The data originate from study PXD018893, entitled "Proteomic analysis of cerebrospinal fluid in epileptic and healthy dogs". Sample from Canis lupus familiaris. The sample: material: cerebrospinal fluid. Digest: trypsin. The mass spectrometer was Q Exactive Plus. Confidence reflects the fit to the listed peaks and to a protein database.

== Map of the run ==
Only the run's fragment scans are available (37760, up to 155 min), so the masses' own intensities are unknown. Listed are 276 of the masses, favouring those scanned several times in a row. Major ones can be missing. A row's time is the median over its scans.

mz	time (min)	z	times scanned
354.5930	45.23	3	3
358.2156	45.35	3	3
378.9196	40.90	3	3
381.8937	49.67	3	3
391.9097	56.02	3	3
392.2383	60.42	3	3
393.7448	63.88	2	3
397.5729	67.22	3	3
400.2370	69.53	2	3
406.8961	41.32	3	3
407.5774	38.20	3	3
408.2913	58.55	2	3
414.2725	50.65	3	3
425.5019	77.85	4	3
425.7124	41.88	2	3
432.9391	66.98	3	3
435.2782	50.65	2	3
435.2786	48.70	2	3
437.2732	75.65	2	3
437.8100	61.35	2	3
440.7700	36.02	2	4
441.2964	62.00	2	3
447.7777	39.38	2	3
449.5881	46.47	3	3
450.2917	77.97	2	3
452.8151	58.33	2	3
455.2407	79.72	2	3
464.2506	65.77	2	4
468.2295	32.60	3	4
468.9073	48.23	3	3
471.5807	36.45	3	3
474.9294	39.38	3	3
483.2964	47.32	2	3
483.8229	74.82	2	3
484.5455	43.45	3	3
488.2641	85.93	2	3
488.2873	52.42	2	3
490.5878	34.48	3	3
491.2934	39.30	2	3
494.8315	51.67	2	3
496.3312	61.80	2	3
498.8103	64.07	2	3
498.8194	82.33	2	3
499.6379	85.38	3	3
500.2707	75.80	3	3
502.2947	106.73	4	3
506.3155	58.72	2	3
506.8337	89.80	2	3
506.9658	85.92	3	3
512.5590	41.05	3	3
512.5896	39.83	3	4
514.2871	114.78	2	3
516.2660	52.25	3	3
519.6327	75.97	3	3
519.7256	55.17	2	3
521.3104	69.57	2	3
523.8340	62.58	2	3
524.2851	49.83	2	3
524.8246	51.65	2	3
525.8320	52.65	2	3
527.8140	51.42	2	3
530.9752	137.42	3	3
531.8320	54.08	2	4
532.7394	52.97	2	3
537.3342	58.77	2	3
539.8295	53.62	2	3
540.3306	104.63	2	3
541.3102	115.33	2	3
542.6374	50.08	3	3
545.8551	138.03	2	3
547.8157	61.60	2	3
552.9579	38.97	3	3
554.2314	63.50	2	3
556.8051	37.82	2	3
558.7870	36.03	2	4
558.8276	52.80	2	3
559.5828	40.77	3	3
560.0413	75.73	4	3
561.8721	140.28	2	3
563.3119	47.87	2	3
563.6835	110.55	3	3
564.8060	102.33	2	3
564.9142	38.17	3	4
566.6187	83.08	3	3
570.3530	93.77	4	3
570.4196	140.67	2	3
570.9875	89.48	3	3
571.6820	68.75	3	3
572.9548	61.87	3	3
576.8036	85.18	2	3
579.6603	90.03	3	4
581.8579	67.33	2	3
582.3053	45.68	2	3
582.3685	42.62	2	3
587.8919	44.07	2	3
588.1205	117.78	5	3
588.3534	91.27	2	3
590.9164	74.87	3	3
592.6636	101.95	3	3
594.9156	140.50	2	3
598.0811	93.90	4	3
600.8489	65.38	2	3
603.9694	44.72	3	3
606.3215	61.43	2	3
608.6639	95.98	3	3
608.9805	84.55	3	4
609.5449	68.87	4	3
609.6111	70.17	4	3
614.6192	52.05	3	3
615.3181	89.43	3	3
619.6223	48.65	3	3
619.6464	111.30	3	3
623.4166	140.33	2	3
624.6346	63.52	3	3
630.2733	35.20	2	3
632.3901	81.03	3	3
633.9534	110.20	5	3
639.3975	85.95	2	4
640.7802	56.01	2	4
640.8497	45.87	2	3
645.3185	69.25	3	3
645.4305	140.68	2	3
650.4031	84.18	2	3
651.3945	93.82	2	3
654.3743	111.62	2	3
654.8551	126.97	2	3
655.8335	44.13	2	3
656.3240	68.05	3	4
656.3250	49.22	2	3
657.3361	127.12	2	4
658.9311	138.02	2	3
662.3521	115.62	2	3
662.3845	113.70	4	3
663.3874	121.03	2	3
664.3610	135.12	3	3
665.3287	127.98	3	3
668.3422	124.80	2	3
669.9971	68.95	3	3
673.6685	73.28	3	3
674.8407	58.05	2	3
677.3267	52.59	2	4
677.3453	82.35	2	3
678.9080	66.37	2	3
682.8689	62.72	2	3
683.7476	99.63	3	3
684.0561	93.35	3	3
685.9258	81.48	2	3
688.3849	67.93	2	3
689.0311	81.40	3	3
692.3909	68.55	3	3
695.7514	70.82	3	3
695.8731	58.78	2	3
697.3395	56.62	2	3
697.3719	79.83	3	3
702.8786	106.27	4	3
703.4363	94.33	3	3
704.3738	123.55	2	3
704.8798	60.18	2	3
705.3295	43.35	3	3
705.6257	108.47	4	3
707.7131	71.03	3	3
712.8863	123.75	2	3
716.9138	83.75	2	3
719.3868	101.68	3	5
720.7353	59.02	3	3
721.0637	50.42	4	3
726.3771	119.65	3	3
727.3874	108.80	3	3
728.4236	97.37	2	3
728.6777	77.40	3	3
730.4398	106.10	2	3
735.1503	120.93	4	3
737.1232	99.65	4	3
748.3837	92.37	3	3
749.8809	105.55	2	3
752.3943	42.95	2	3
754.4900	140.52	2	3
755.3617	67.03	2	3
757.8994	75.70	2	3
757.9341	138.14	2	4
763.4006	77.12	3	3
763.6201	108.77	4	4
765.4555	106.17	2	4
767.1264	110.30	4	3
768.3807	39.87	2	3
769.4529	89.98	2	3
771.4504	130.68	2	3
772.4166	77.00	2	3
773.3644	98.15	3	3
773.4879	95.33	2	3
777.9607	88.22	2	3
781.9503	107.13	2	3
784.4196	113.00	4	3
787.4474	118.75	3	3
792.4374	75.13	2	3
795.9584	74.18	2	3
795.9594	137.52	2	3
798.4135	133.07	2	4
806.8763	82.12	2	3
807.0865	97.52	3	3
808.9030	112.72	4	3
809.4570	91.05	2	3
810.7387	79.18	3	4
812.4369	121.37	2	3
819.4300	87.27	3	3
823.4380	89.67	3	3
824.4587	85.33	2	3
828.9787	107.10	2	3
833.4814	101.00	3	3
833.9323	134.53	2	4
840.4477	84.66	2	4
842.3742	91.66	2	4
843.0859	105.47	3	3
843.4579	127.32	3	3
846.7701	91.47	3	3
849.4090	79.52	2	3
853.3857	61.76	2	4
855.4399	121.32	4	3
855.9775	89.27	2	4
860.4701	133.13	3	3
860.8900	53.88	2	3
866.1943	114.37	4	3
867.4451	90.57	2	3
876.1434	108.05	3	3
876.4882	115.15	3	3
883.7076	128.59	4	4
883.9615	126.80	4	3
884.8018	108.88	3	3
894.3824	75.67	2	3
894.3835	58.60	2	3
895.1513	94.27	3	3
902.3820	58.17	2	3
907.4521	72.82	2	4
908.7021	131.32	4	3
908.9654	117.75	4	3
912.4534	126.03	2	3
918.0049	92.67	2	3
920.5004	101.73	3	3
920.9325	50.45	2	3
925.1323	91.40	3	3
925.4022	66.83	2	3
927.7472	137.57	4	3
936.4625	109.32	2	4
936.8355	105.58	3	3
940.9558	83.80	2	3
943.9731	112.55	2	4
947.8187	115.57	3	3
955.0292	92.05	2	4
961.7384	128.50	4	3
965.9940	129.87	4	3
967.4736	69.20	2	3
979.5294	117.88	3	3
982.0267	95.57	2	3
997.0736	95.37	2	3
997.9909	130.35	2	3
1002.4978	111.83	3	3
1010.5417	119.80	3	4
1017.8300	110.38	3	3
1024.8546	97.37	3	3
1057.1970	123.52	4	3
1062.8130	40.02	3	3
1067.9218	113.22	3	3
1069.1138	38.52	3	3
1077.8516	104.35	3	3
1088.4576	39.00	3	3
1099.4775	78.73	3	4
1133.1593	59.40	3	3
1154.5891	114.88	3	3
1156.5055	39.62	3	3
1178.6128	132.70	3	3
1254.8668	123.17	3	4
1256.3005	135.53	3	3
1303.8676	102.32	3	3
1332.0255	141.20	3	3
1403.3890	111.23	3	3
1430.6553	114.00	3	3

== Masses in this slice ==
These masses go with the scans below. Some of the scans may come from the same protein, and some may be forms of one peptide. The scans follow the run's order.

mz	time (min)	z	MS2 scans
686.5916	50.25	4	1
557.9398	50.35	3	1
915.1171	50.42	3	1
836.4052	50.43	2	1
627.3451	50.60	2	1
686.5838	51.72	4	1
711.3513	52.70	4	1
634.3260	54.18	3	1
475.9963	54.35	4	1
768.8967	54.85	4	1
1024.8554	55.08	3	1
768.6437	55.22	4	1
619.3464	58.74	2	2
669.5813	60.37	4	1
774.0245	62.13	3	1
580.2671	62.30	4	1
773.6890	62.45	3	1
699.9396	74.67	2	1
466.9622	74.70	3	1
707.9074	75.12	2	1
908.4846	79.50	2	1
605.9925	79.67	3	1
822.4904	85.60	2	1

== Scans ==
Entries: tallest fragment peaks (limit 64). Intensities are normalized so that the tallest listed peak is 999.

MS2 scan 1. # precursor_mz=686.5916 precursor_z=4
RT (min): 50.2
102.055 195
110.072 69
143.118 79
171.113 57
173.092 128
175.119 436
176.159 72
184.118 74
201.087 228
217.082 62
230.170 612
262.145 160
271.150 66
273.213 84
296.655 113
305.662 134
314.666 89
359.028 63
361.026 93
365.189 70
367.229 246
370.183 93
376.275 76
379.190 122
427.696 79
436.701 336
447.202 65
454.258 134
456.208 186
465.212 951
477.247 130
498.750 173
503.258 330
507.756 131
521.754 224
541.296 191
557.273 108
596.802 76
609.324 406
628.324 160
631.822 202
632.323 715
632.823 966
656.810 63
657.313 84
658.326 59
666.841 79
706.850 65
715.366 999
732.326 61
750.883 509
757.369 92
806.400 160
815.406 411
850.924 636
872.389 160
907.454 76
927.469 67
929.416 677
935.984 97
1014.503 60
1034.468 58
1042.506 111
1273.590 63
First choice: (+229.16)-HSSSEDGLAEAPDK(+229.16)QNDQAER selected as M+1, 0.99
Ion assignments:
imm. E 102.055
imm. H 110.072
int. GL-CO 143.118
int. GL 171.113
int. AE-CO 173.092
y1 175.119
b1(2+) 184.118
int. AE 201.087
int. SE 217.082
intact tag 230.170
b3-H2O(2+) 262.145
b3(2+) 271.150
b4-H2O(2+) 305.662
b4(2+) 314.666
b1 367.229
b5-H2O(2+) 370.183
b5(2+) 379.190
b6-H2O(2+) 427.696
b6(2+) 436.701
b2 454.258
b7-H2O(2+) 456.208
b7(2+) 465.212
y10(3+) 477.247
y4 503.258
b8(2+) 521.754
b3 541.296
b9(2+) 557.273
y8(2+) 609.324
b4 628.324
b11(2+) 657.313
y9-NH3(2+) 658.326
y9(2+) 666.841
y10-NH3(2+) 706.850
y10(2+) 715.366
y6 732.326
y11(2+) 750.883
b5 757.369
y12-H2O(2+) 806.400
y12(2+) 815.406
y13(2+) 850.924
b6 872.389
y15-NH3(2+) 927.469
b7 929.416
y15(2+) 935.984
a8 1014.503
b8 1042.506

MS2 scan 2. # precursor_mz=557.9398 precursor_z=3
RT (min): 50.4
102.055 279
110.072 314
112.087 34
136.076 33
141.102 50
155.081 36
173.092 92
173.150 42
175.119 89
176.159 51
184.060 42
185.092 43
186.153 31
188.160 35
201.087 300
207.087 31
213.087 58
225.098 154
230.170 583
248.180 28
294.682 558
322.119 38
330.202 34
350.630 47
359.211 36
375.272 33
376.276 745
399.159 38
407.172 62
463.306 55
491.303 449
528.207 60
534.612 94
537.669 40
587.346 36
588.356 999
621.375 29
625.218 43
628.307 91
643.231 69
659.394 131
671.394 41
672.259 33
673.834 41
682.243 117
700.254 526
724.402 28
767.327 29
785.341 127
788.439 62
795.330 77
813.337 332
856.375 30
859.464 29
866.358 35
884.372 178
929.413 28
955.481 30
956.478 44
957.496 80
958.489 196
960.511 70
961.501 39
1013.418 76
First choice: HSSSEDGLAEAPDK(+229.16), 0.99
Ion assignments:
imm. E 102.055
imm. H 110.072
int. AE-CO 173.092
int. PD-CO 185.092
int. AE 201.087
b2-H2O 207.087
int. PD 213.087
b2 225.098
intact tag 230.170
y3(2+) 294.682
b6(2+) 322.119
y4(2+) 330.202
b7(2+) 350.630
y1 376.276
b4 399.159
b8(2+) 407.172
y2 491.303
b5 528.207
y3 588.356
b6-H2O 625.218
b6 643.231
y4 659.394
a7 672.259
b7-H2O 682.243
b7 700.254
a8 785.341
y5 788.439
b8-H2O 795.330
b8 813.337
a9 856.375
b9-H2O 866.358
b9 884.372
b10 1013.418

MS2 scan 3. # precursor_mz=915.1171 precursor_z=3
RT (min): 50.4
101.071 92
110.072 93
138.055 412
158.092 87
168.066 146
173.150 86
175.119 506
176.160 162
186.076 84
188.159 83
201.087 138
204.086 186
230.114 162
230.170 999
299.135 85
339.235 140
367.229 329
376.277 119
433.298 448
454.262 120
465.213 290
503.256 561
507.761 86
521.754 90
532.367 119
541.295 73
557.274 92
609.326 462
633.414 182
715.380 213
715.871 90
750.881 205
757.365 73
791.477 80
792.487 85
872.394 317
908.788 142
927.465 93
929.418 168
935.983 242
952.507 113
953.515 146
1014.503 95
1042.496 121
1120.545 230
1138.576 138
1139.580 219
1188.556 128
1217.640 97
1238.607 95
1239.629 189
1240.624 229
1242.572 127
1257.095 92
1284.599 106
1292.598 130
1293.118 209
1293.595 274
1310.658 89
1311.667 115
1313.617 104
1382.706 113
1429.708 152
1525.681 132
First choice: (+229.16)-HSSSEDGLAEAPDK(+229.16)QNDQAER selected as M+1, 0.99
Ion assignments:
imm. Q 101.071
imm. H 110.072
y1-NH3 158.092
y1 175.119
int. AE 201.087
intact tag 230.170
a1 339.235
b1 367.229
b2 454.262
b7(2+) 465.213
y4 503.256
b8(2+) 521.754
b3 541.295
b9(2+) 557.274
y8(2+) 609.326
y11(2+) 750.881
b5 757.365
b6 872.394
precursor-H2O(3+) 908.788
y15-NH3(2+) 927.465
b7 929.418
y15(2+) 935.983
a8 1014.503
b8 1042.496
b17(2+) 1120.545
y20(2+) 1188.556
y8 1217.640
b10 1242.572
b20(2+) 1284.599
b11 1313.617
y10 1429.708
b13 1525.681

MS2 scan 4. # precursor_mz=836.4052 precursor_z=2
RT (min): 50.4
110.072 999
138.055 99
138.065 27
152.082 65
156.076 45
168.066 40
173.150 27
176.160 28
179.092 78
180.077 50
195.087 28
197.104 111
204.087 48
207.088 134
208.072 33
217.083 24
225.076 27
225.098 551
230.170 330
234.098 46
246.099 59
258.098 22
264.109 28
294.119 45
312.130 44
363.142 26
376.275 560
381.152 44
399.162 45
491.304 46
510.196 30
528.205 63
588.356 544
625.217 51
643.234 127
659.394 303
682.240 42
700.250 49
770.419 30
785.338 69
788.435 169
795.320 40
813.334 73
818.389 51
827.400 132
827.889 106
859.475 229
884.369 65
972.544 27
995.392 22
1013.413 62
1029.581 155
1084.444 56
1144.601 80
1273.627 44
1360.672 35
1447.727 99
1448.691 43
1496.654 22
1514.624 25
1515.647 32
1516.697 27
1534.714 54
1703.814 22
Same neutral mass as scan 2, at another charge and at about the same time. Shared peaks include that scan's b8, b9, b10, y1, y2, y3, y4 and y5.
First choice: HSSSEDGLAEAPDK(+229.16), 0.99
Ion assignments:
imm. H 110.072
a2 197.104
b2-H2O 207.088
int. SE 217.083
b2 225.098
intact tag 230.170
b3-H2O 294.119
b3 312.130
y1 376.275
b4-H2O 381.152
b4 399.162
y2 491.304
b5-H2O 510.196
b5 528.205
y3 588.356
b6-H2O 625.217
b6 643.234
y4 659.394
b7-H2O 682.240
b7 700.250
y5-H2O 770.419
a8 785.338
y5 788.435
b8-H2O 795.320
b8 813.334
precursor-H2O(2+) 827.400
precursor-NH3(2+) 827.889
y6 859.475
b9 884.369
y7 972.544
b10-H2O 995.392
b10 1013.413
y8 1029.581
b11 1084.444
y9 1144.601
y10 1273.627
y11 1360.672
y12 1447.727
y13 1534.714

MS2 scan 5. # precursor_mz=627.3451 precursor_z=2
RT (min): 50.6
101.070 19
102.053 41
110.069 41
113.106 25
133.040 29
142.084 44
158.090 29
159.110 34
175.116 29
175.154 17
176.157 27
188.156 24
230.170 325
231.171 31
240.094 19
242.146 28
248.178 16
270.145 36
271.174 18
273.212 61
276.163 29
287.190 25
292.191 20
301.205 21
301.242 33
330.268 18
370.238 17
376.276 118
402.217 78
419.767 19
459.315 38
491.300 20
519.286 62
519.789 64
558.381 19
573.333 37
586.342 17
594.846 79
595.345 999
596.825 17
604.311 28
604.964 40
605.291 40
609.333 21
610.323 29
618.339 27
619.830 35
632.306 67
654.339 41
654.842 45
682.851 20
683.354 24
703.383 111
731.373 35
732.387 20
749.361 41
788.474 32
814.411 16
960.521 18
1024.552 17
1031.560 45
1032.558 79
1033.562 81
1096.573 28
First choice: (+229.16)-GDTEVM(+15.99)K(+229.16), 0.90
Ion assignments:
imm. E 102.053
intact tag 230.170
b1 287.190
y1 376.276
b2 402.217
y3-CH4SO 558.381
precursor-CH4SO(2+) 595.345
a4 604.311
precursor-H2O(2+) 618.339
b4 632.306
a5 703.383
b5 731.373
y5-CH4SO 788.474
b6-CH4SO 814.411

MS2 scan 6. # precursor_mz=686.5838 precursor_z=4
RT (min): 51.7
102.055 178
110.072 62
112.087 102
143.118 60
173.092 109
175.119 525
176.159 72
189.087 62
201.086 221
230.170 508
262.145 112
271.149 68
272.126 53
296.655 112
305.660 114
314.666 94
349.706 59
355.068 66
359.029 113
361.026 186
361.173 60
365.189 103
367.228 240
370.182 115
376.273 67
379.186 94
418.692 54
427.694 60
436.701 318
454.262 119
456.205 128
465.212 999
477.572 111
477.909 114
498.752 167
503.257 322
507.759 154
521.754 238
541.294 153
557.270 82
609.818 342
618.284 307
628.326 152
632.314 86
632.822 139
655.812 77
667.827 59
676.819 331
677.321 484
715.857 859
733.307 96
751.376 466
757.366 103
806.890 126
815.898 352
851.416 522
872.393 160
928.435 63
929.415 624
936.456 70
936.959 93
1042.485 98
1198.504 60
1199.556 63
First choice: (+229.16)-HSSSEDGLAEAPDK(+229.16)QN(+0.98)DQAER, 0.95
Ion assignments:
imm. E 102.055
imm. H 110.072
imm. R-NH3 112.087
int. AE-CO 173.092
y1 175.119
int. AE 201.086
intact tag 230.170
b3-H2O(2+) 262.145
b3(2+) 271.149
int. AEA 272.126
b4-H2O(2+) 305.660
b4(2+) 314.666
b1 367.228
b5-H2O(2+) 370.182
b5(2+) 379.186
b6-H2O(2+) 427.694
b6(2+) 436.701
b2 454.262
b7-H2O(2+) 456.205
b7(2+) 465.212
y10(3+) 477.572
y10(3+) iso1 477.909
y4 503.257
b8(2+) 521.754
b3 541.294
b9(2+) 557.270
y8(2+) 609.818
y5 618.284
b4 628.326
y10(2+) 715.857
y6 733.307
y11(2+) 751.376
b5 757.366
y12-H2O(2+) 806.890
y12(2+) 815.898
y13(2+) 851.416
b6 872.393
b7 929.415

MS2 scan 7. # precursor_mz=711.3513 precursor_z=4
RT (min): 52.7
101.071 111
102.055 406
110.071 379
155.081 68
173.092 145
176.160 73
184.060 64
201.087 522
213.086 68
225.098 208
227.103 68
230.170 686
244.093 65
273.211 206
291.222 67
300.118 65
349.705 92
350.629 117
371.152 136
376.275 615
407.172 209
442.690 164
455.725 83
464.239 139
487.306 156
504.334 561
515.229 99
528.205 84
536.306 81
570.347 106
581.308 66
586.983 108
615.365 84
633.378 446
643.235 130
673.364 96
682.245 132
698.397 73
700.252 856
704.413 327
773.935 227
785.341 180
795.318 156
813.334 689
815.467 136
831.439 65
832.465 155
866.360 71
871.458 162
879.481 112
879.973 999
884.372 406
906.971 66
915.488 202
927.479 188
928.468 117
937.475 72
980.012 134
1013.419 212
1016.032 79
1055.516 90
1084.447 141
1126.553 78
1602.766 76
Relative to scan 2, this peptide measures about 1170.58 Da heavier. Shared peaks include scan 2's b6, b7, b7(2+), b8, b8(2+), b9, b10 and y1. Shifted by that mass, divided by the ion's charge: scan 2's y3(2+) to 879.973 (y11(2+) here), y4(2+) to 915.488 (y12(2+) here).
First choice: HSSSEDGLAEAPDK(+229.16)QNDQAEQK(+229.16), 0.99
Ion assignments:
imm. Q 101.071
imm. E 102.055
imm. H 110.071
int. AE-CO 173.092
int. AE 201.087
int. PD 213.086
b2 225.098
intact tag 230.170
int. DQ 244.093
b7(2+) 350.629
y1 376.275
b8(2+) 407.172
b9(2+) 442.690
y2-NH3 487.306
y2 504.334
b5 528.205
int. PDK(+229.16) 570.347
y11(3+) 586.983
y3-H2O 615.365
y3 633.378
b6 643.235
b7-H2O 682.245
b7 700.252
y4 704.413
y9(2+) 773.935
a8 785.341
b8-H2O 795.318
b8 813.334
y10(2+) 831.439
y5 832.465
b9-H2O 866.360
y11-NH3(2+) 871.458
y11(2+) 879.973
b9 884.372
y12-NH3(2+) 906.971
y12(2+) 915.488
y13(2+) 980.012
b10 1013.419
b11 1084.447

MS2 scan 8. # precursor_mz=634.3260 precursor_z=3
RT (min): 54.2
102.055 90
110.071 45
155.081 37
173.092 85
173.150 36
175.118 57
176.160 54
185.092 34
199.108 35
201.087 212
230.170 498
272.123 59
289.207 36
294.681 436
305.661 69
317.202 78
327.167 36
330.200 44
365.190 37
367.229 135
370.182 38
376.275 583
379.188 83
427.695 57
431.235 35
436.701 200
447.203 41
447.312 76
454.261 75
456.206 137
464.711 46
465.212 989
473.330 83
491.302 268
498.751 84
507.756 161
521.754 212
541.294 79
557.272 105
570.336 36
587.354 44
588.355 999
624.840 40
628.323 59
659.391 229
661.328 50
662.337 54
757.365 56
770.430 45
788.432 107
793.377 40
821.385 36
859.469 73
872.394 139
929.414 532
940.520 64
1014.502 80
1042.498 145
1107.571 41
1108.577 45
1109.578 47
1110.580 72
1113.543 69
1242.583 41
Against scan 2, the neutral mass is about 229.16 Da heavier. Shared peaks include scan 2's y1, y2, y3, y3(2+), y4, y4(2+) and y5. Shifted by that mass, divided by the ion's charge: that scan's b2 to 454.261, b4 to 628.323, b5 to 757.365, b6 to 872.394, b6(2+) to 436.701.
First choice: (+229.16)-HSSSEDGLAEAPDK(+229.16), 0.99
Ion assignments:
imm. E 102.055
imm. H 110.071
int. AE-CO 173.092
int. AE 201.087
intact tag 230.170
int. AEA 272.123
y3(2+) 294.681
b4-H2O(2+) 305.661
y4(2+) 330.200
b1 367.229
b5-H2O(2+) 370.182
y1 376.275
b5(2+) 379.188
b6-H2O(2+) 427.695
b6(2+) 436.701
b2 454.261
b7-H2O(2+) 456.206
b7(2+) 465.212
y2 491.302
b8(2+) 521.754
b3 541.294
b9(2+) 557.272
y3 588.355
b4 628.323
y4 659.391
b5 757.365
y5-H2O 770.430
y5 788.432
y6 859.469
b6 872.394
b7 929.414
a8 1014.502
b8 1042.498
b9 1113.543
b10 1242.583

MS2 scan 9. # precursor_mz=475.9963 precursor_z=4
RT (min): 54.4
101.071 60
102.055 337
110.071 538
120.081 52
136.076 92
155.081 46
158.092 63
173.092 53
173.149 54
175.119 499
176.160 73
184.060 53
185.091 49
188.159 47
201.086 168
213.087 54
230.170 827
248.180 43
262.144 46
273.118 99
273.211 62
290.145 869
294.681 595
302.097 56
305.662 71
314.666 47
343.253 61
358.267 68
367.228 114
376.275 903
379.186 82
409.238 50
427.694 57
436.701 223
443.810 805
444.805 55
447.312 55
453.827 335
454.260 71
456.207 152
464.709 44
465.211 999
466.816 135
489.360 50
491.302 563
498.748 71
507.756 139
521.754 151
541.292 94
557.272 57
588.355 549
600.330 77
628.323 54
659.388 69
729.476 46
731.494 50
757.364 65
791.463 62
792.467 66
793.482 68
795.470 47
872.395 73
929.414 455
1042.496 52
Same neutral mass as scan 8, at another charge and at about the same time. The peaks in common include that scan's b8, b8(2+), b9(2+), y1, y2, y3, y3(2+) and y4.
First choice: (+229.16)-HSSSEDGLAEAPDK(+229.16), 0.99
Ion assignments:
imm. E 102.055
imm. H 110.071
int. AE-CO 173.092
int. PD-CO 185.091
int. AE 201.086
int. PD 213.087
intact tag 230.170
b3-H2O(2+) 262.144
y3(2+) 294.681
int. EDG 302.097
b4-H2O(2+) 305.662
b4(2+) 314.666
y1-H2O 358.267
b1 367.228
y1 376.275
b5(2+) 379.186
b6-H2O(2+) 427.694
b6(2+) 436.701
b2 454.260
b7-H2O(2+) 456.207
b7(2+) 465.211
y2 491.302
b8(2+) 521.754
b3 541.292
b9(2+) 557.272
y3 588.355
a4 600.330
b4 628.323
y4 659.388
b5 757.364
b6 872.395
b7 929.414
b8 1042.496

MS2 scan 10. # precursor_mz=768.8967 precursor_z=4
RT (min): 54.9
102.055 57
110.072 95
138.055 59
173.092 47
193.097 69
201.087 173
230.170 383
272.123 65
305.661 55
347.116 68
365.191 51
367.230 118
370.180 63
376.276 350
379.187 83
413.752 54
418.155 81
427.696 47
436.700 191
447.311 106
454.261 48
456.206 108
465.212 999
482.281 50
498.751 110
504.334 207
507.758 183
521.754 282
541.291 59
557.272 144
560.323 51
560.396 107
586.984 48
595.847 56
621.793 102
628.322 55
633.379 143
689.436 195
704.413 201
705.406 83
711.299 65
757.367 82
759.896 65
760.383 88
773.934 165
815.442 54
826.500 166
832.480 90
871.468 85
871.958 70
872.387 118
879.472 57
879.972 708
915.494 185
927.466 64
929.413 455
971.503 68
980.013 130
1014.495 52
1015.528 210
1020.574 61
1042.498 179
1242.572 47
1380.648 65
First choice: (+229.16)-HSSSEDGLAEAPDK(+229.16)QNDQAEQK(+229.16) selected as M+1, 0.99
Ion assignments:
imm. E 102.055
imm. H 110.072
int. AE-CO 173.092
int. AE 201.087
intact tag 230.170
int. AEA 272.123
b4-H2O(2+) 305.661
b1 367.230
b5-H2O(2+) 370.180
y1 376.276
b5(2+) 379.187
b6-H2O(2+) 427.696
b6(2+) 436.700
b2 454.261
b7-H2O(2+) 456.206
b7(2+) 465.212
y2 504.334
b8(2+) 521.754
b3 541.291
b9(2+) 557.272
y11(3+) 586.984
b10(2+) 621.793
b4 628.322
y3 633.379
y4 704.413
b5 757.367
y9(2+) 773.934
y5-NH3 815.442
b6 872.387
y11(2+) 879.972
y12(2+) 915.494
int. PDK(+229.16)QND 927.466
b7 929.413
y13-NH3(2+) 971.503
y13(2+) 980.013
y14(2+) 1015.528
b8 1042.498
b10 1242.572

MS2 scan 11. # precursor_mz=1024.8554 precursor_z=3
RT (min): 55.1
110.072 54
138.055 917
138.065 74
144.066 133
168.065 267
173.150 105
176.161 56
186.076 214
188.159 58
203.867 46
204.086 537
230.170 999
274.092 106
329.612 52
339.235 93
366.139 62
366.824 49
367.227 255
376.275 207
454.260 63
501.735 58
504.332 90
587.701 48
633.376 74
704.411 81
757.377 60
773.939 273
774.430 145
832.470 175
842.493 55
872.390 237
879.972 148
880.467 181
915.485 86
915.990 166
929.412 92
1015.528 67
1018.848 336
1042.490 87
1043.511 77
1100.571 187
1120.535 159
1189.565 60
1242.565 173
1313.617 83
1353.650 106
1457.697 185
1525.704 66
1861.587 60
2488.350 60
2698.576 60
First choice: (+229.16)-HSSSEDGLAEAPDK(+229.16)QNDQAEQK(+229.16) selected as M+1, 0.99
Ion assignments:
imm. H 110.072
intact tag 230.170
a1 339.235
b1 367.227
y1 376.275
b2 454.260
y2 504.332
y3 633.376
y4 704.411
b5 757.377
y9(2+) 773.939
y5 832.470
b6 872.390
y11(2+) 879.972
y11(2+) iso1 880.467
y12(2+) 915.485
y12(2+) iso1 915.990
b7 929.412
y14(2+) 1015.528
precursor-NH3(3+) 1018.848
b8 1042.490
y7-H2O 1043.511
y16(2+) 1100.571
b17(2+) 1120.535
b10 1242.565
b11 1313.617
b13 1525.704

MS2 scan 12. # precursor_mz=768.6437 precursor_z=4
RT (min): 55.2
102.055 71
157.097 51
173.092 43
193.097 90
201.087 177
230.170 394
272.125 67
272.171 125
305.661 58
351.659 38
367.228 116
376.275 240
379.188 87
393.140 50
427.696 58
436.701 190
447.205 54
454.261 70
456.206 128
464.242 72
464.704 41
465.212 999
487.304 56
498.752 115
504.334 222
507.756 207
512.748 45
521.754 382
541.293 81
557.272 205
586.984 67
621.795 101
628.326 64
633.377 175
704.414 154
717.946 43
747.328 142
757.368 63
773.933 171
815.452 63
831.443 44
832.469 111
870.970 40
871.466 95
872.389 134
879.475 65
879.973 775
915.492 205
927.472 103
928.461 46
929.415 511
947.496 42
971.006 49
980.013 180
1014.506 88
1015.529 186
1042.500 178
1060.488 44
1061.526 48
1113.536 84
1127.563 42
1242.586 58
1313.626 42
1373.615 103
Compared with scan 7, this peptide measures about 229.17 Da heavier. The peaks in common include scan 7's y4, y5, y9(2+), y10(2+), y11(2+), y11(3+), y12(2+) and y13(2+). Shifted by that mass, divided by the ion's charge: scan 7's b2 to 454.261, b5 to 757.368, b6 to 872.389, b7 to 929.415, b7(2+) to 465.212.
First choice: (+229.16)-HSSSEDGLAEAPDK(+229.16)QNDQAEQK(+229.16), 0.99
Ion assignments:
imm. E 102.055
int. AE-CO 173.092
int. AE 201.087
intact tag 230.170
int. AEA 272.125
b4-H2O(2+) 305.661
b1 367.228
y1 376.275
b5(2+) 379.188
b6-H2O(2+) 427.696
b6(2+) 436.701
b2 454.261
b7-H2O(2+) 456.206
b7(2+) 465.212
y2-NH3 487.304
y2 504.334
b8-H2O(2+) 512.748
b8(2+) 521.754
b3 541.293
b9(2+) 557.272
y11(3+) 586.984
b10(2+) 621.795
b4 628.326
y3 633.377
y4 704.414
b5 757.368
y9(2+) 773.933
y5-NH3 815.452
y10(2+) 831.443
y5 832.469
y11-H2O(2+) 870.970
y11-NH3(2+) 871.466
b6 872.389
y11(2+) 879.973
y12(2+) 915.492
int. PDK(+229.16)QND 927.472
b7 929.415
y6 947.496
y13-H2O(2+) 971.006
y13(2+) 980.013
a8 1014.506
y14(2+) 1015.529
b8 1042.500
b9 1113.536
b10 1242.586
b11 1313.626

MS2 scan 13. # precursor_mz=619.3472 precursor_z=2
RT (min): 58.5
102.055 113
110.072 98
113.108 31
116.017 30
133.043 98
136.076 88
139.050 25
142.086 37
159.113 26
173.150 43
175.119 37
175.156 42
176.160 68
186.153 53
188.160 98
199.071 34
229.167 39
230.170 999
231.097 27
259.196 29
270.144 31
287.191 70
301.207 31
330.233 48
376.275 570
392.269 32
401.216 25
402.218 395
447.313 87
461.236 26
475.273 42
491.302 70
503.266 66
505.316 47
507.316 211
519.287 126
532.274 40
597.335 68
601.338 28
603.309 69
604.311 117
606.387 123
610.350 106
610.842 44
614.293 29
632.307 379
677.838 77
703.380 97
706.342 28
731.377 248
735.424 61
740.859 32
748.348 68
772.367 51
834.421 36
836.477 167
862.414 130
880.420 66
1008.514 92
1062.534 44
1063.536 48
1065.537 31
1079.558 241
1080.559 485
Compared with scan 5, this peptide measures about 16.00 Da lighter. The peaks in common include that scan's b1, b2, b4, b5 and y1.
First choice: (+229.16)-GDTEVMK(+229.16), 0.99
Ion assignments:
imm. E 102.055
intact tag 230.170
a1 259.196
b1 287.191
y1 376.275
b2 402.218
a3 475.273
b3 503.266
y2 507.316
a4 604.311
y3 606.387
b4-H2O 614.293
b4 632.307
a5 703.380
b5 731.377
y4 735.424
a6 834.421
y5 836.477
b6 862.414

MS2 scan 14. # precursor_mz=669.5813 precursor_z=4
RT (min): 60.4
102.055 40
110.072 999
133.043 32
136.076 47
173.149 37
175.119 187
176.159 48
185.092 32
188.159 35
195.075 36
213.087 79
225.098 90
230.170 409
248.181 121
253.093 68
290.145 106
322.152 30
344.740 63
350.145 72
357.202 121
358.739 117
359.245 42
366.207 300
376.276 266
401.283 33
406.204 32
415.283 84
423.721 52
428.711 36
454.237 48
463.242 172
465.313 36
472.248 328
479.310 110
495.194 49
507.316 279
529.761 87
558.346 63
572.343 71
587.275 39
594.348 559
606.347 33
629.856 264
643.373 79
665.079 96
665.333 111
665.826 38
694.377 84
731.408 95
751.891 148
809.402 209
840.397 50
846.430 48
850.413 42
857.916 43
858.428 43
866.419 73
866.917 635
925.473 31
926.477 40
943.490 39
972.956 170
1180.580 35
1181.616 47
First choice: (+229.16)-K(+229.16)ELQGEDEDDDPDHSMK(+229.16), 0.99
Ion assignments:
imm. E 102.055
imm. H 110.072
int. DP-CO 185.092
int. DP 213.087
int. HS 225.098
intact tag 230.170
int. DH 253.093
int. PDH 350.145
y4-H2O(2+) 357.202
b2(2+) 358.739
y1-NH3 359.245
y4(2+) 366.207
y1 376.276
b3(2+) 415.283
y5(2+) 423.721
y6-H2O(2+) 463.242
y6(2+) 472.248
b4(2+) 479.310
y2 507.316
y7(2+) 529.761
b6(2+) 572.343
y8(2+) 587.275
y3 594.348
b7(2+) 629.856
precursor-H2O(4+) 665.079
precursor-H2O(4+) iso1 665.333
b8(2+) 694.377
y4 731.408
b9(2+) 751.891
b10(2+) 809.402
y5 846.430
b11-H2O(2+) 857.916
b11(2+) 866.917
y6-H2O 925.473
y6 943.490
b13(2+) 972.956

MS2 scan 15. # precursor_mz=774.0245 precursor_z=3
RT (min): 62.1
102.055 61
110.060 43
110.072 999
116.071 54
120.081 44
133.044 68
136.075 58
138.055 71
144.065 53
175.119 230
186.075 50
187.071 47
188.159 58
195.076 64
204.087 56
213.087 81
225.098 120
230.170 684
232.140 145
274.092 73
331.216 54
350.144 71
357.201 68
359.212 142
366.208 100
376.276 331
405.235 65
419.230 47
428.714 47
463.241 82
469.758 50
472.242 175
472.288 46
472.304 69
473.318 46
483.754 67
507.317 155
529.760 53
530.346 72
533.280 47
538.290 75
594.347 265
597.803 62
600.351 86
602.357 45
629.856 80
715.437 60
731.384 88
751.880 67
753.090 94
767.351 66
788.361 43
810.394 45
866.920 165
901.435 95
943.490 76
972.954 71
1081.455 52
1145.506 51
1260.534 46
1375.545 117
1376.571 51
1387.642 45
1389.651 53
First choice: (+229.16)-ELQGEDEDDDPDHSMK(+229.16) selected as M+2, 0.99
Ion assignments:
imm. E 102.055
imm. H 110.072
int. GE 187.071
int. DP 213.087
int. HS 225.098
intact tag 230.170
a1 331.216
int. PDH 350.144
y4-H2O(2+) 357.201
b1 359.212
y4(2+) 366.208
y1 376.276
y6-H2O(2+) 463.241
y6(2+) 472.242
b2 472.304
y2 507.317
y7(2+) 529.760
y3 594.347
b3 600.351
precursor-H2O(3+) 767.351
b6 901.435
y6 943.490
b8 1145.506
b9 1260.534
b10 1375.545

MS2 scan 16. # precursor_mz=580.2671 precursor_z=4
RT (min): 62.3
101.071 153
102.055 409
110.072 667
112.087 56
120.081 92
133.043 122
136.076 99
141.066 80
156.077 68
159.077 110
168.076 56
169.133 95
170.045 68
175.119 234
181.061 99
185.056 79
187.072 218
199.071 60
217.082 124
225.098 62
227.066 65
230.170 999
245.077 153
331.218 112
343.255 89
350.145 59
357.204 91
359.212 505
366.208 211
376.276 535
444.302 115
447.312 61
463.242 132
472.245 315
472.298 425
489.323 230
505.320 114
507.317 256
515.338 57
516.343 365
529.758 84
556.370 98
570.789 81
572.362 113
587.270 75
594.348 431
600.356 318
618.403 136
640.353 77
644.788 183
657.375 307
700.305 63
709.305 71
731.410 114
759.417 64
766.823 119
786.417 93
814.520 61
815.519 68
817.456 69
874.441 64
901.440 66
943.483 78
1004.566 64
Against scan 14, this peptide measures about 357.26 Da lighter. The peaks in common include scan 14's y2, y3, y4, y4(2+), y6, y6(2+), y7(2+) and y8(2+).
First choice: (+229.16)-ELQGEDEDDDPDHSMK(+229.16), 0.99
Ion assignments:
imm. Q 101.071
imm. E 102.055
imm. H 110.072
int. GE-CO 159.077
int. GE 187.072
int. ED-CO 217.082
int. HS 225.098
int. ED-H2O 227.066
intact tag 230.170
int. ED 245.077
a1 331.218
int. PDH 350.145
y4-H2O(2+) 357.204
b1 359.212
y4(2+) 366.208
y1 376.276
a2 444.302
y6-H2O(2+) 463.242
y6(2+) 472.245
b2 472.298
y2 507.317
y7(2+) 529.758
a3 572.362
y8(2+) 587.270
y3 594.348
b3 600.356
b4-NH3 640.353
y9(2+) 644.788
b4 657.375
y10-H2O(2+) 700.305
y10(2+) 709.305
y4 731.410
y11(2+) 766.823
b5 786.417
b6 901.440
y6 943.483

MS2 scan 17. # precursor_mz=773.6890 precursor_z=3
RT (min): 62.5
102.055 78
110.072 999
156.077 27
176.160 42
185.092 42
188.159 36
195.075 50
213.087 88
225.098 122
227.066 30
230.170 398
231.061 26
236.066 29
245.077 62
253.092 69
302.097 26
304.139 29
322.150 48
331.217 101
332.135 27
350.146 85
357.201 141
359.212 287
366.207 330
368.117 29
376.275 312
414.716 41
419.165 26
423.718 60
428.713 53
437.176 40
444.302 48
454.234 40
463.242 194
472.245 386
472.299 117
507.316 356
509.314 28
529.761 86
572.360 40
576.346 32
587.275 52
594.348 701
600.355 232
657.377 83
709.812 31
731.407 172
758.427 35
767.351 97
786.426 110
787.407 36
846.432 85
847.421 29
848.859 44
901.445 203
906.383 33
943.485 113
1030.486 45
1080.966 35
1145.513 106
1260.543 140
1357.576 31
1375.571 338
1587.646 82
First choice: (+229.16)-ELQGEDEDDDPDHSMK(+229.16) selected as M+1, 0.99
Ion assignments:
imm. E 102.055
imm. H 110.072
int. DP-CO 185.092
int. DP 213.087
int. HS 225.098
int. ED-H2O 227.066
intact tag 230.170
int. DD 231.061
int. ED 245.077
int. DH 253.092
int. GED 302.097
a1 331.217
int. PDH 350.146
y4-H2O(2+) 357.201
b1 359.212
y4(2+) 366.207
y1 376.275
y5-H2O(2+) 414.716
y5(2+) 423.718
int. PDHS 437.176
a2 444.302
y6-H2O(2+) 463.242
y6(2+) 472.245
b2 472.299
y2 507.316
y7(2+) 529.761
a3 572.360
y8(2+) 587.275
y3 594.348
b3 600.355
b4 657.377
y4 731.407
a5 758.427
precursor-H2O(3+) 767.351
b5 786.426
y5 846.432
b6 901.445
y6 943.485
b7 1030.486
b8 1145.513
b9 1260.543
b10 1375.571
b12 1587.646

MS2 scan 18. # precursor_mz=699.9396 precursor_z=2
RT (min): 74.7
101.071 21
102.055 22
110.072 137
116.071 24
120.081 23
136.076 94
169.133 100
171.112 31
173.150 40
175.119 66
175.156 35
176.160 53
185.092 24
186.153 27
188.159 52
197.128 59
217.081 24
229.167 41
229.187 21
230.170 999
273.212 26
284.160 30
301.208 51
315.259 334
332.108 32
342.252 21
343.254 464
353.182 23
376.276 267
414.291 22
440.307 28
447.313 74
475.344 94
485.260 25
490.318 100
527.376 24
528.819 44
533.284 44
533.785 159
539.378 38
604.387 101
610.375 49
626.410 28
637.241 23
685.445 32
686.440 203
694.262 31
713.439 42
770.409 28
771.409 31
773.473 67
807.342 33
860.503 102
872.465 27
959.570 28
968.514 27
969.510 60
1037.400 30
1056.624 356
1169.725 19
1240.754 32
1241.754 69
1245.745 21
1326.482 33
First choice: (+229.16)-LPVSSPVNK(+229.16), 0.99
Ion assignments:
intact tag 230.170
int. PVS 284.160
a1 315.259
b1 343.254
y1 376.276
b2 440.307
y2 490.318
y8(2+) 528.819
b3 539.378
b4 626.410
a5 685.445
y4 686.440
b5 713.439
y5 773.473
y6 860.503
y7 959.570
y8 1056.624

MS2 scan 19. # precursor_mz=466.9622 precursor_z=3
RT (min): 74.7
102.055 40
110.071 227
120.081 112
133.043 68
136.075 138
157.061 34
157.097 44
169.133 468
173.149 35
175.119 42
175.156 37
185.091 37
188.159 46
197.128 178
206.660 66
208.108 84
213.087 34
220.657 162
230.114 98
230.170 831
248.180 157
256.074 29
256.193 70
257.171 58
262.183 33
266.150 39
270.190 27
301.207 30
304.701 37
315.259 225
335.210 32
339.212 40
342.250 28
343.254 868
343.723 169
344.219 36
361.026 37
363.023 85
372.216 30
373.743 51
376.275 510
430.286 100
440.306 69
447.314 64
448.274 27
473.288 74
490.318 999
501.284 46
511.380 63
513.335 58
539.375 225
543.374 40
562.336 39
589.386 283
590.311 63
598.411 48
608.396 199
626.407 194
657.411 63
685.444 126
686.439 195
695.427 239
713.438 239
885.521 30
Same neutral mass as scan 18, in a different charge state and at about the same time. The peaks in common include that scan's b1, b2, b3, b4, b5, y1, y2 and y4.
First choice: (+229.16)-LPVSSPVNK(+229.16), 0.99
Ion assignments:
int. SP-CO 157.097
int. PV-CO 169.133
int. SP 185.091
int. PV 197.128
intact tag 230.170
a1 315.259
y4-NH3(2+) 335.210
b1 343.254
y4(2+) 343.723
y1 376.275
b2 440.306
y2-NH3 473.288
y2 490.318
a3 511.380
b3 539.375
y3 589.386
a4 598.411
b4-H2O 608.396
b4 626.407
a5 685.444
y4 686.439
b5-H2O 695.427
b5 713.438

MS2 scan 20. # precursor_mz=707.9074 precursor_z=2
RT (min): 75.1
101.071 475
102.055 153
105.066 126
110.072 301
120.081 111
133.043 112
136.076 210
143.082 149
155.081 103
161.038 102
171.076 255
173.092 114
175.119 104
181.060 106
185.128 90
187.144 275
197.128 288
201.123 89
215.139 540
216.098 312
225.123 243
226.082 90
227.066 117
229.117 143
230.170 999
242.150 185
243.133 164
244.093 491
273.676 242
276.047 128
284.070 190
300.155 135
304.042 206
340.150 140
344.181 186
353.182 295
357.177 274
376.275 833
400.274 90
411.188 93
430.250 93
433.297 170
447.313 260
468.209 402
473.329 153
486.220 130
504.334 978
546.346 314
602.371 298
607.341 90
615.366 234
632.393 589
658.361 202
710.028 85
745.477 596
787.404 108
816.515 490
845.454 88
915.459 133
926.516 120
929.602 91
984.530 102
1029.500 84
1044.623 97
First choice: ELQDLALQGAK(+229.16), 0.99
Ion assignments:
imm. Q 101.071
a1 102.055
int. LA 185.128
int. DL-CO 201.123
a2 215.139
int. QD-CO 216.098
b2-H2O 225.123
int. DL 229.117
intact tag 230.170
int. LQ 242.150
b2 243.133
int. QD 244.093
int. DLA 300.155
b3-H2O 353.182
int. LQD 357.177
y1 376.275
y2 447.313
b4-H2O 468.209
b4 486.220
y3 504.334
y4-NH3 615.366
y4 632.393
y5 745.477
y6 816.515
y7 929.602
y8 1044.623

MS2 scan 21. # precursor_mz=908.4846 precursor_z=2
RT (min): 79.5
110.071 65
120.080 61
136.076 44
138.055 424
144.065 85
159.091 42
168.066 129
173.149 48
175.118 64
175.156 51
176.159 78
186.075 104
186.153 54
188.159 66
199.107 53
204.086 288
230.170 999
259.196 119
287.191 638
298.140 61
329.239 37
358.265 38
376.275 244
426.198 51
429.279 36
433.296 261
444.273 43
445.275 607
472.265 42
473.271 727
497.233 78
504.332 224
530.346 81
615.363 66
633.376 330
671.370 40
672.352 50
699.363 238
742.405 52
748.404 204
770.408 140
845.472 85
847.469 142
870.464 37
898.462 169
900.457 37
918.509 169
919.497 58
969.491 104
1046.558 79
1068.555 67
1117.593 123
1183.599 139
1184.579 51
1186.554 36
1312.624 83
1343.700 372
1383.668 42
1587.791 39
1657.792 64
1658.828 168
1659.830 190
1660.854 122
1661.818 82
First choice: (+229.16)-GWPEAQAVDEAGK(+229.16), 0.99
Ion assignments:
imm. W 159.091
intact tag 230.170
a1 259.196
b1 287.191
int. PEA 298.140
y1-H2O 358.265
y1 376.275
int. PEAQ 426.198
y2 433.296
a2 445.275
b2 473.271
int. PEAQA 497.233
y3 504.332
y4-H2O 615.363
y4 633.376
a4 671.370
y11(2+) 672.352
b4 699.363
a5 742.405
y5 748.404
b5 770.408
y6 847.469
a6 870.464
b6 898.462
y7 918.509
b7 969.491
y8 1046.558
b8 1068.555
y9 1117.593
b9 1183.599
b10 1312.624
y11 1343.700
b11 1383.668

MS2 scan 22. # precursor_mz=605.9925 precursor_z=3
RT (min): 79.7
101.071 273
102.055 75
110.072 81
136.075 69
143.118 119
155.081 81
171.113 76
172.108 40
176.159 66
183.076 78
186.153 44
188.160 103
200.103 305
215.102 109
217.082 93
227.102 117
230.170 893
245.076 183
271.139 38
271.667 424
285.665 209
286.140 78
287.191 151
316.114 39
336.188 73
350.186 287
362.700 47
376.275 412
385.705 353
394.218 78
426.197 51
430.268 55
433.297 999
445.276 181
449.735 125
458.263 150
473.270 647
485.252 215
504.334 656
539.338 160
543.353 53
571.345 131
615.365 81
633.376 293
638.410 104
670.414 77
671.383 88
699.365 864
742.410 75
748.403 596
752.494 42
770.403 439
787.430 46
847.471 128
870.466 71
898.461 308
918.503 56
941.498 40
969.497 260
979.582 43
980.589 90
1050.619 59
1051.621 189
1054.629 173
The same neutral mass as scan 21, in a different charge state and at about the same time. Shared peaks include that scan's b7, y1, y2, y3, y4, y5, y6 and y7.
First choice: (+229.16)-GWPEAQAVDEAGK(+229.16), 0.99
Ion assignments:
imm. Q 101.071
imm. E 102.055
int. AV-CO 143.118
int. AV 171.113
int. AQ-CO 172.108
int. AQ 200.103
int. VD 215.102
int. DE-CO 217.082
int. PE 227.102
intact tag 230.170
int. DE 245.076
int. AQA 271.139
int. AVD 286.140
b1 287.191
int. DEA 316.114
y1 376.275
int. PEAQ 426.197
y2 433.297
a2 445.276
b2 473.270
y3 504.334
y4-H2O 615.365
y4 633.376
b4 699.365
a5 742.410
y5 748.403
b5 770.403
y6 847.471
a6 870.466
b6 898.461
y7 918.503
a7 941.498
b7 969.497

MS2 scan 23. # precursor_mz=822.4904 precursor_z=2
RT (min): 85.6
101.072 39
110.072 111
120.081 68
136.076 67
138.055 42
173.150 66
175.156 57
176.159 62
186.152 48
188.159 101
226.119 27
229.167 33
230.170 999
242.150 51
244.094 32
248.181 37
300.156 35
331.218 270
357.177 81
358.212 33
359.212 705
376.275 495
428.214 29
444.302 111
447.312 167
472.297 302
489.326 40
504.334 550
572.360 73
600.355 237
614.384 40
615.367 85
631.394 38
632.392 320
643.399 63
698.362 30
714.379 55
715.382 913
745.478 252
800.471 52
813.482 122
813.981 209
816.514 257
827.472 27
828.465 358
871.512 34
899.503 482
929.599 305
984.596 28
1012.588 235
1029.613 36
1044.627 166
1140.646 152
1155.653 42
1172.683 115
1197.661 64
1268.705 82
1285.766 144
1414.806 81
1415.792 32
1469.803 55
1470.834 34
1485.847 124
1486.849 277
Relative to scan 20, this peptide measures about 229.17 Da heavier. Shared peaks include scan 20's y1, y2, y3, y4, y5, y6, y7 and y8. Moved by the same mass: that scan's b2 to 472.297, b4 to 715.382.
First choice: (+229.16)-ELQDLALQGAK(+229.16), 0.99
Ion assignments:
imm. Q 101.072
intact tag 230.170
int. LQ 242.150
int. QD 244.094
int. DLA 300.156
a1 331.218
int. LQD 357.177
b1 359.212
y1 376.275
int. QDLA 428.214
a2 444.302
y2 447.312
b2 472.297
y3 504.334
a3 572.360
b3 600.355
y4-H2O 614.384
y4-NH3 615.367
y4 632.392
b4-NH3 698.362
b4 715.382
y5 745.478
a5 800.471
precursor-H2O(2+) 813.482
precursor-NH3(2+) 813.981
y6 816.514
b5 828.465
a6 871.512
b6 899.503
y7 929.599
a7 984.596
b7 1012.588
y8 1044.627
b8 1140.646
y9-NH3 1155.653
y9 1172.683
b9 1197.661
b10 1268.705
y10 1285.766

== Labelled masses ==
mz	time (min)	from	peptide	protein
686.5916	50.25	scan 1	(+229.16)-HSSSEDGLAEAPDK(+229.16)QNDQAER selected as M+1	a variant or close relative of Chromogranin-A (A0A8C0LS36)
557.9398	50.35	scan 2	HSSSEDGLAEAPDK(+229.16)	Chromogranin-A (A0A8C0LS36)
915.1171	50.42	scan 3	(+229.16)-HSSSEDGLAEAPDK(+229.16)QNDQAER selected as M+1	a variant or close relative of Chromogranin-A (A0A8C0LS36)
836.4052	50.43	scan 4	HSSSEDGLAEAPDK(+229.16)	Chromogranin-A (A0A8C0LS36)
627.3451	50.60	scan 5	(+229.16)-GDTEVM(+15.99)K(+229.16)	Chromogranin-A (A0A8C0LS36)
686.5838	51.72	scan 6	(+229.16)-HSSSEDGLAEAPDK(+229.16)QN(+0.98)DQAER	a variant or close relative of Chromogranin-A (A0A8C0LS36)
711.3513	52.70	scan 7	HSSSEDGLAEAPDK(+229.16)QNDQAEQK(+229.16)	Chromogranin-A (A0A8C0LS36)
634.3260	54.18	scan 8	(+229.16)-HSSSEDGLAEAPDK(+229.16)	Chromogranin-A (A0A8C0LS36)
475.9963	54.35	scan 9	(+229.16)-HSSSEDGLAEAPDK(+229.16)	Chromogranin-A (A0A8C0LS36)
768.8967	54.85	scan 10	(+229.16)-HSSSEDGLAEAPDK(+229.16)QNDQAEQK(+229.16) selected as M+1	Chromogranin-A (A0A8C0LS36)
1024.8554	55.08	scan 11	(+229.16)-HSSSEDGLAEAPDK(+229.16)QNDQAEQK(+229.16) selected as M+1	Chromogranin-A (A0A8C0LS36)
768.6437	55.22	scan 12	(+229.16)-HSSSEDGLAEAPDK(+229.16)QNDQAEQK(+229.16)	Chromogranin-A (A0A8C0LS36)
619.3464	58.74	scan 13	(+229.16)-GDTEVMK(+229.16)	Chromogranin-A (A0A8C0LS36)
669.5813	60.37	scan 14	(+229.16)-K(+229.16)ELQGEDEDDDPDHSMK(+229.16)	a variant or close relative of Chromogranin-A (A0A8C0LS36)
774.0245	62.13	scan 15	(+229.16)-ELQGEDEDDDPDHSMK(+229.16) selected as M+2	a variant or close relative of Chromogranin-A (A0A8C0LS36)
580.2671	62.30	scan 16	(+229.16)-ELQGEDEDDDPDHSMK(+229.16)	a variant or close relative of Chromogranin-A (A0A8C0LS36)
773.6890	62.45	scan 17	(+229.16)-ELQGEDEDDDPDHSMK(+229.16) selected as M+1	a variant or close relative of Chromogranin-A (A0A8C0LS36)
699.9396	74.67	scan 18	(+229.16)-LPVSSPVNK(+229.16)	Chromogranin-A (A0A8C0LS36)
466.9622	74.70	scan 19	(+229.16)-LPVSSPVNK(+229.16)	Chromogranin-A (A0A8C0LS36)
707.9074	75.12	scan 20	ELQDLALQGAK(+229.16)	Chromogranin-A (A0A8C0LS36)
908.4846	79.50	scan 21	(+229.16)-GWPEAQAVDEAGK(+229.16)	a variant or close relative of Chromogranin-A (A0A8C0LS36)
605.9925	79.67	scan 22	(+229.16)-GWPEAQAVDEAGK(+229.16)	a variant or close relative of Chromogranin-A (A0A8C0LS36)
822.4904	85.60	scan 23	(+229.16)-ELQDLALQGAK(+229.16)	Chromogranin-A (A0A8C0LS36)

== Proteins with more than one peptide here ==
- Scans 1, 2, 3, 4, 5, 6, 7, 8, 9, 10, 11, 12, 13, 14, 15, 16, 17, 18, 19, 20, 21, 22 and 23: 9 peptides of Chromogranin-A (A0A8C0LS36) or of its close relatives.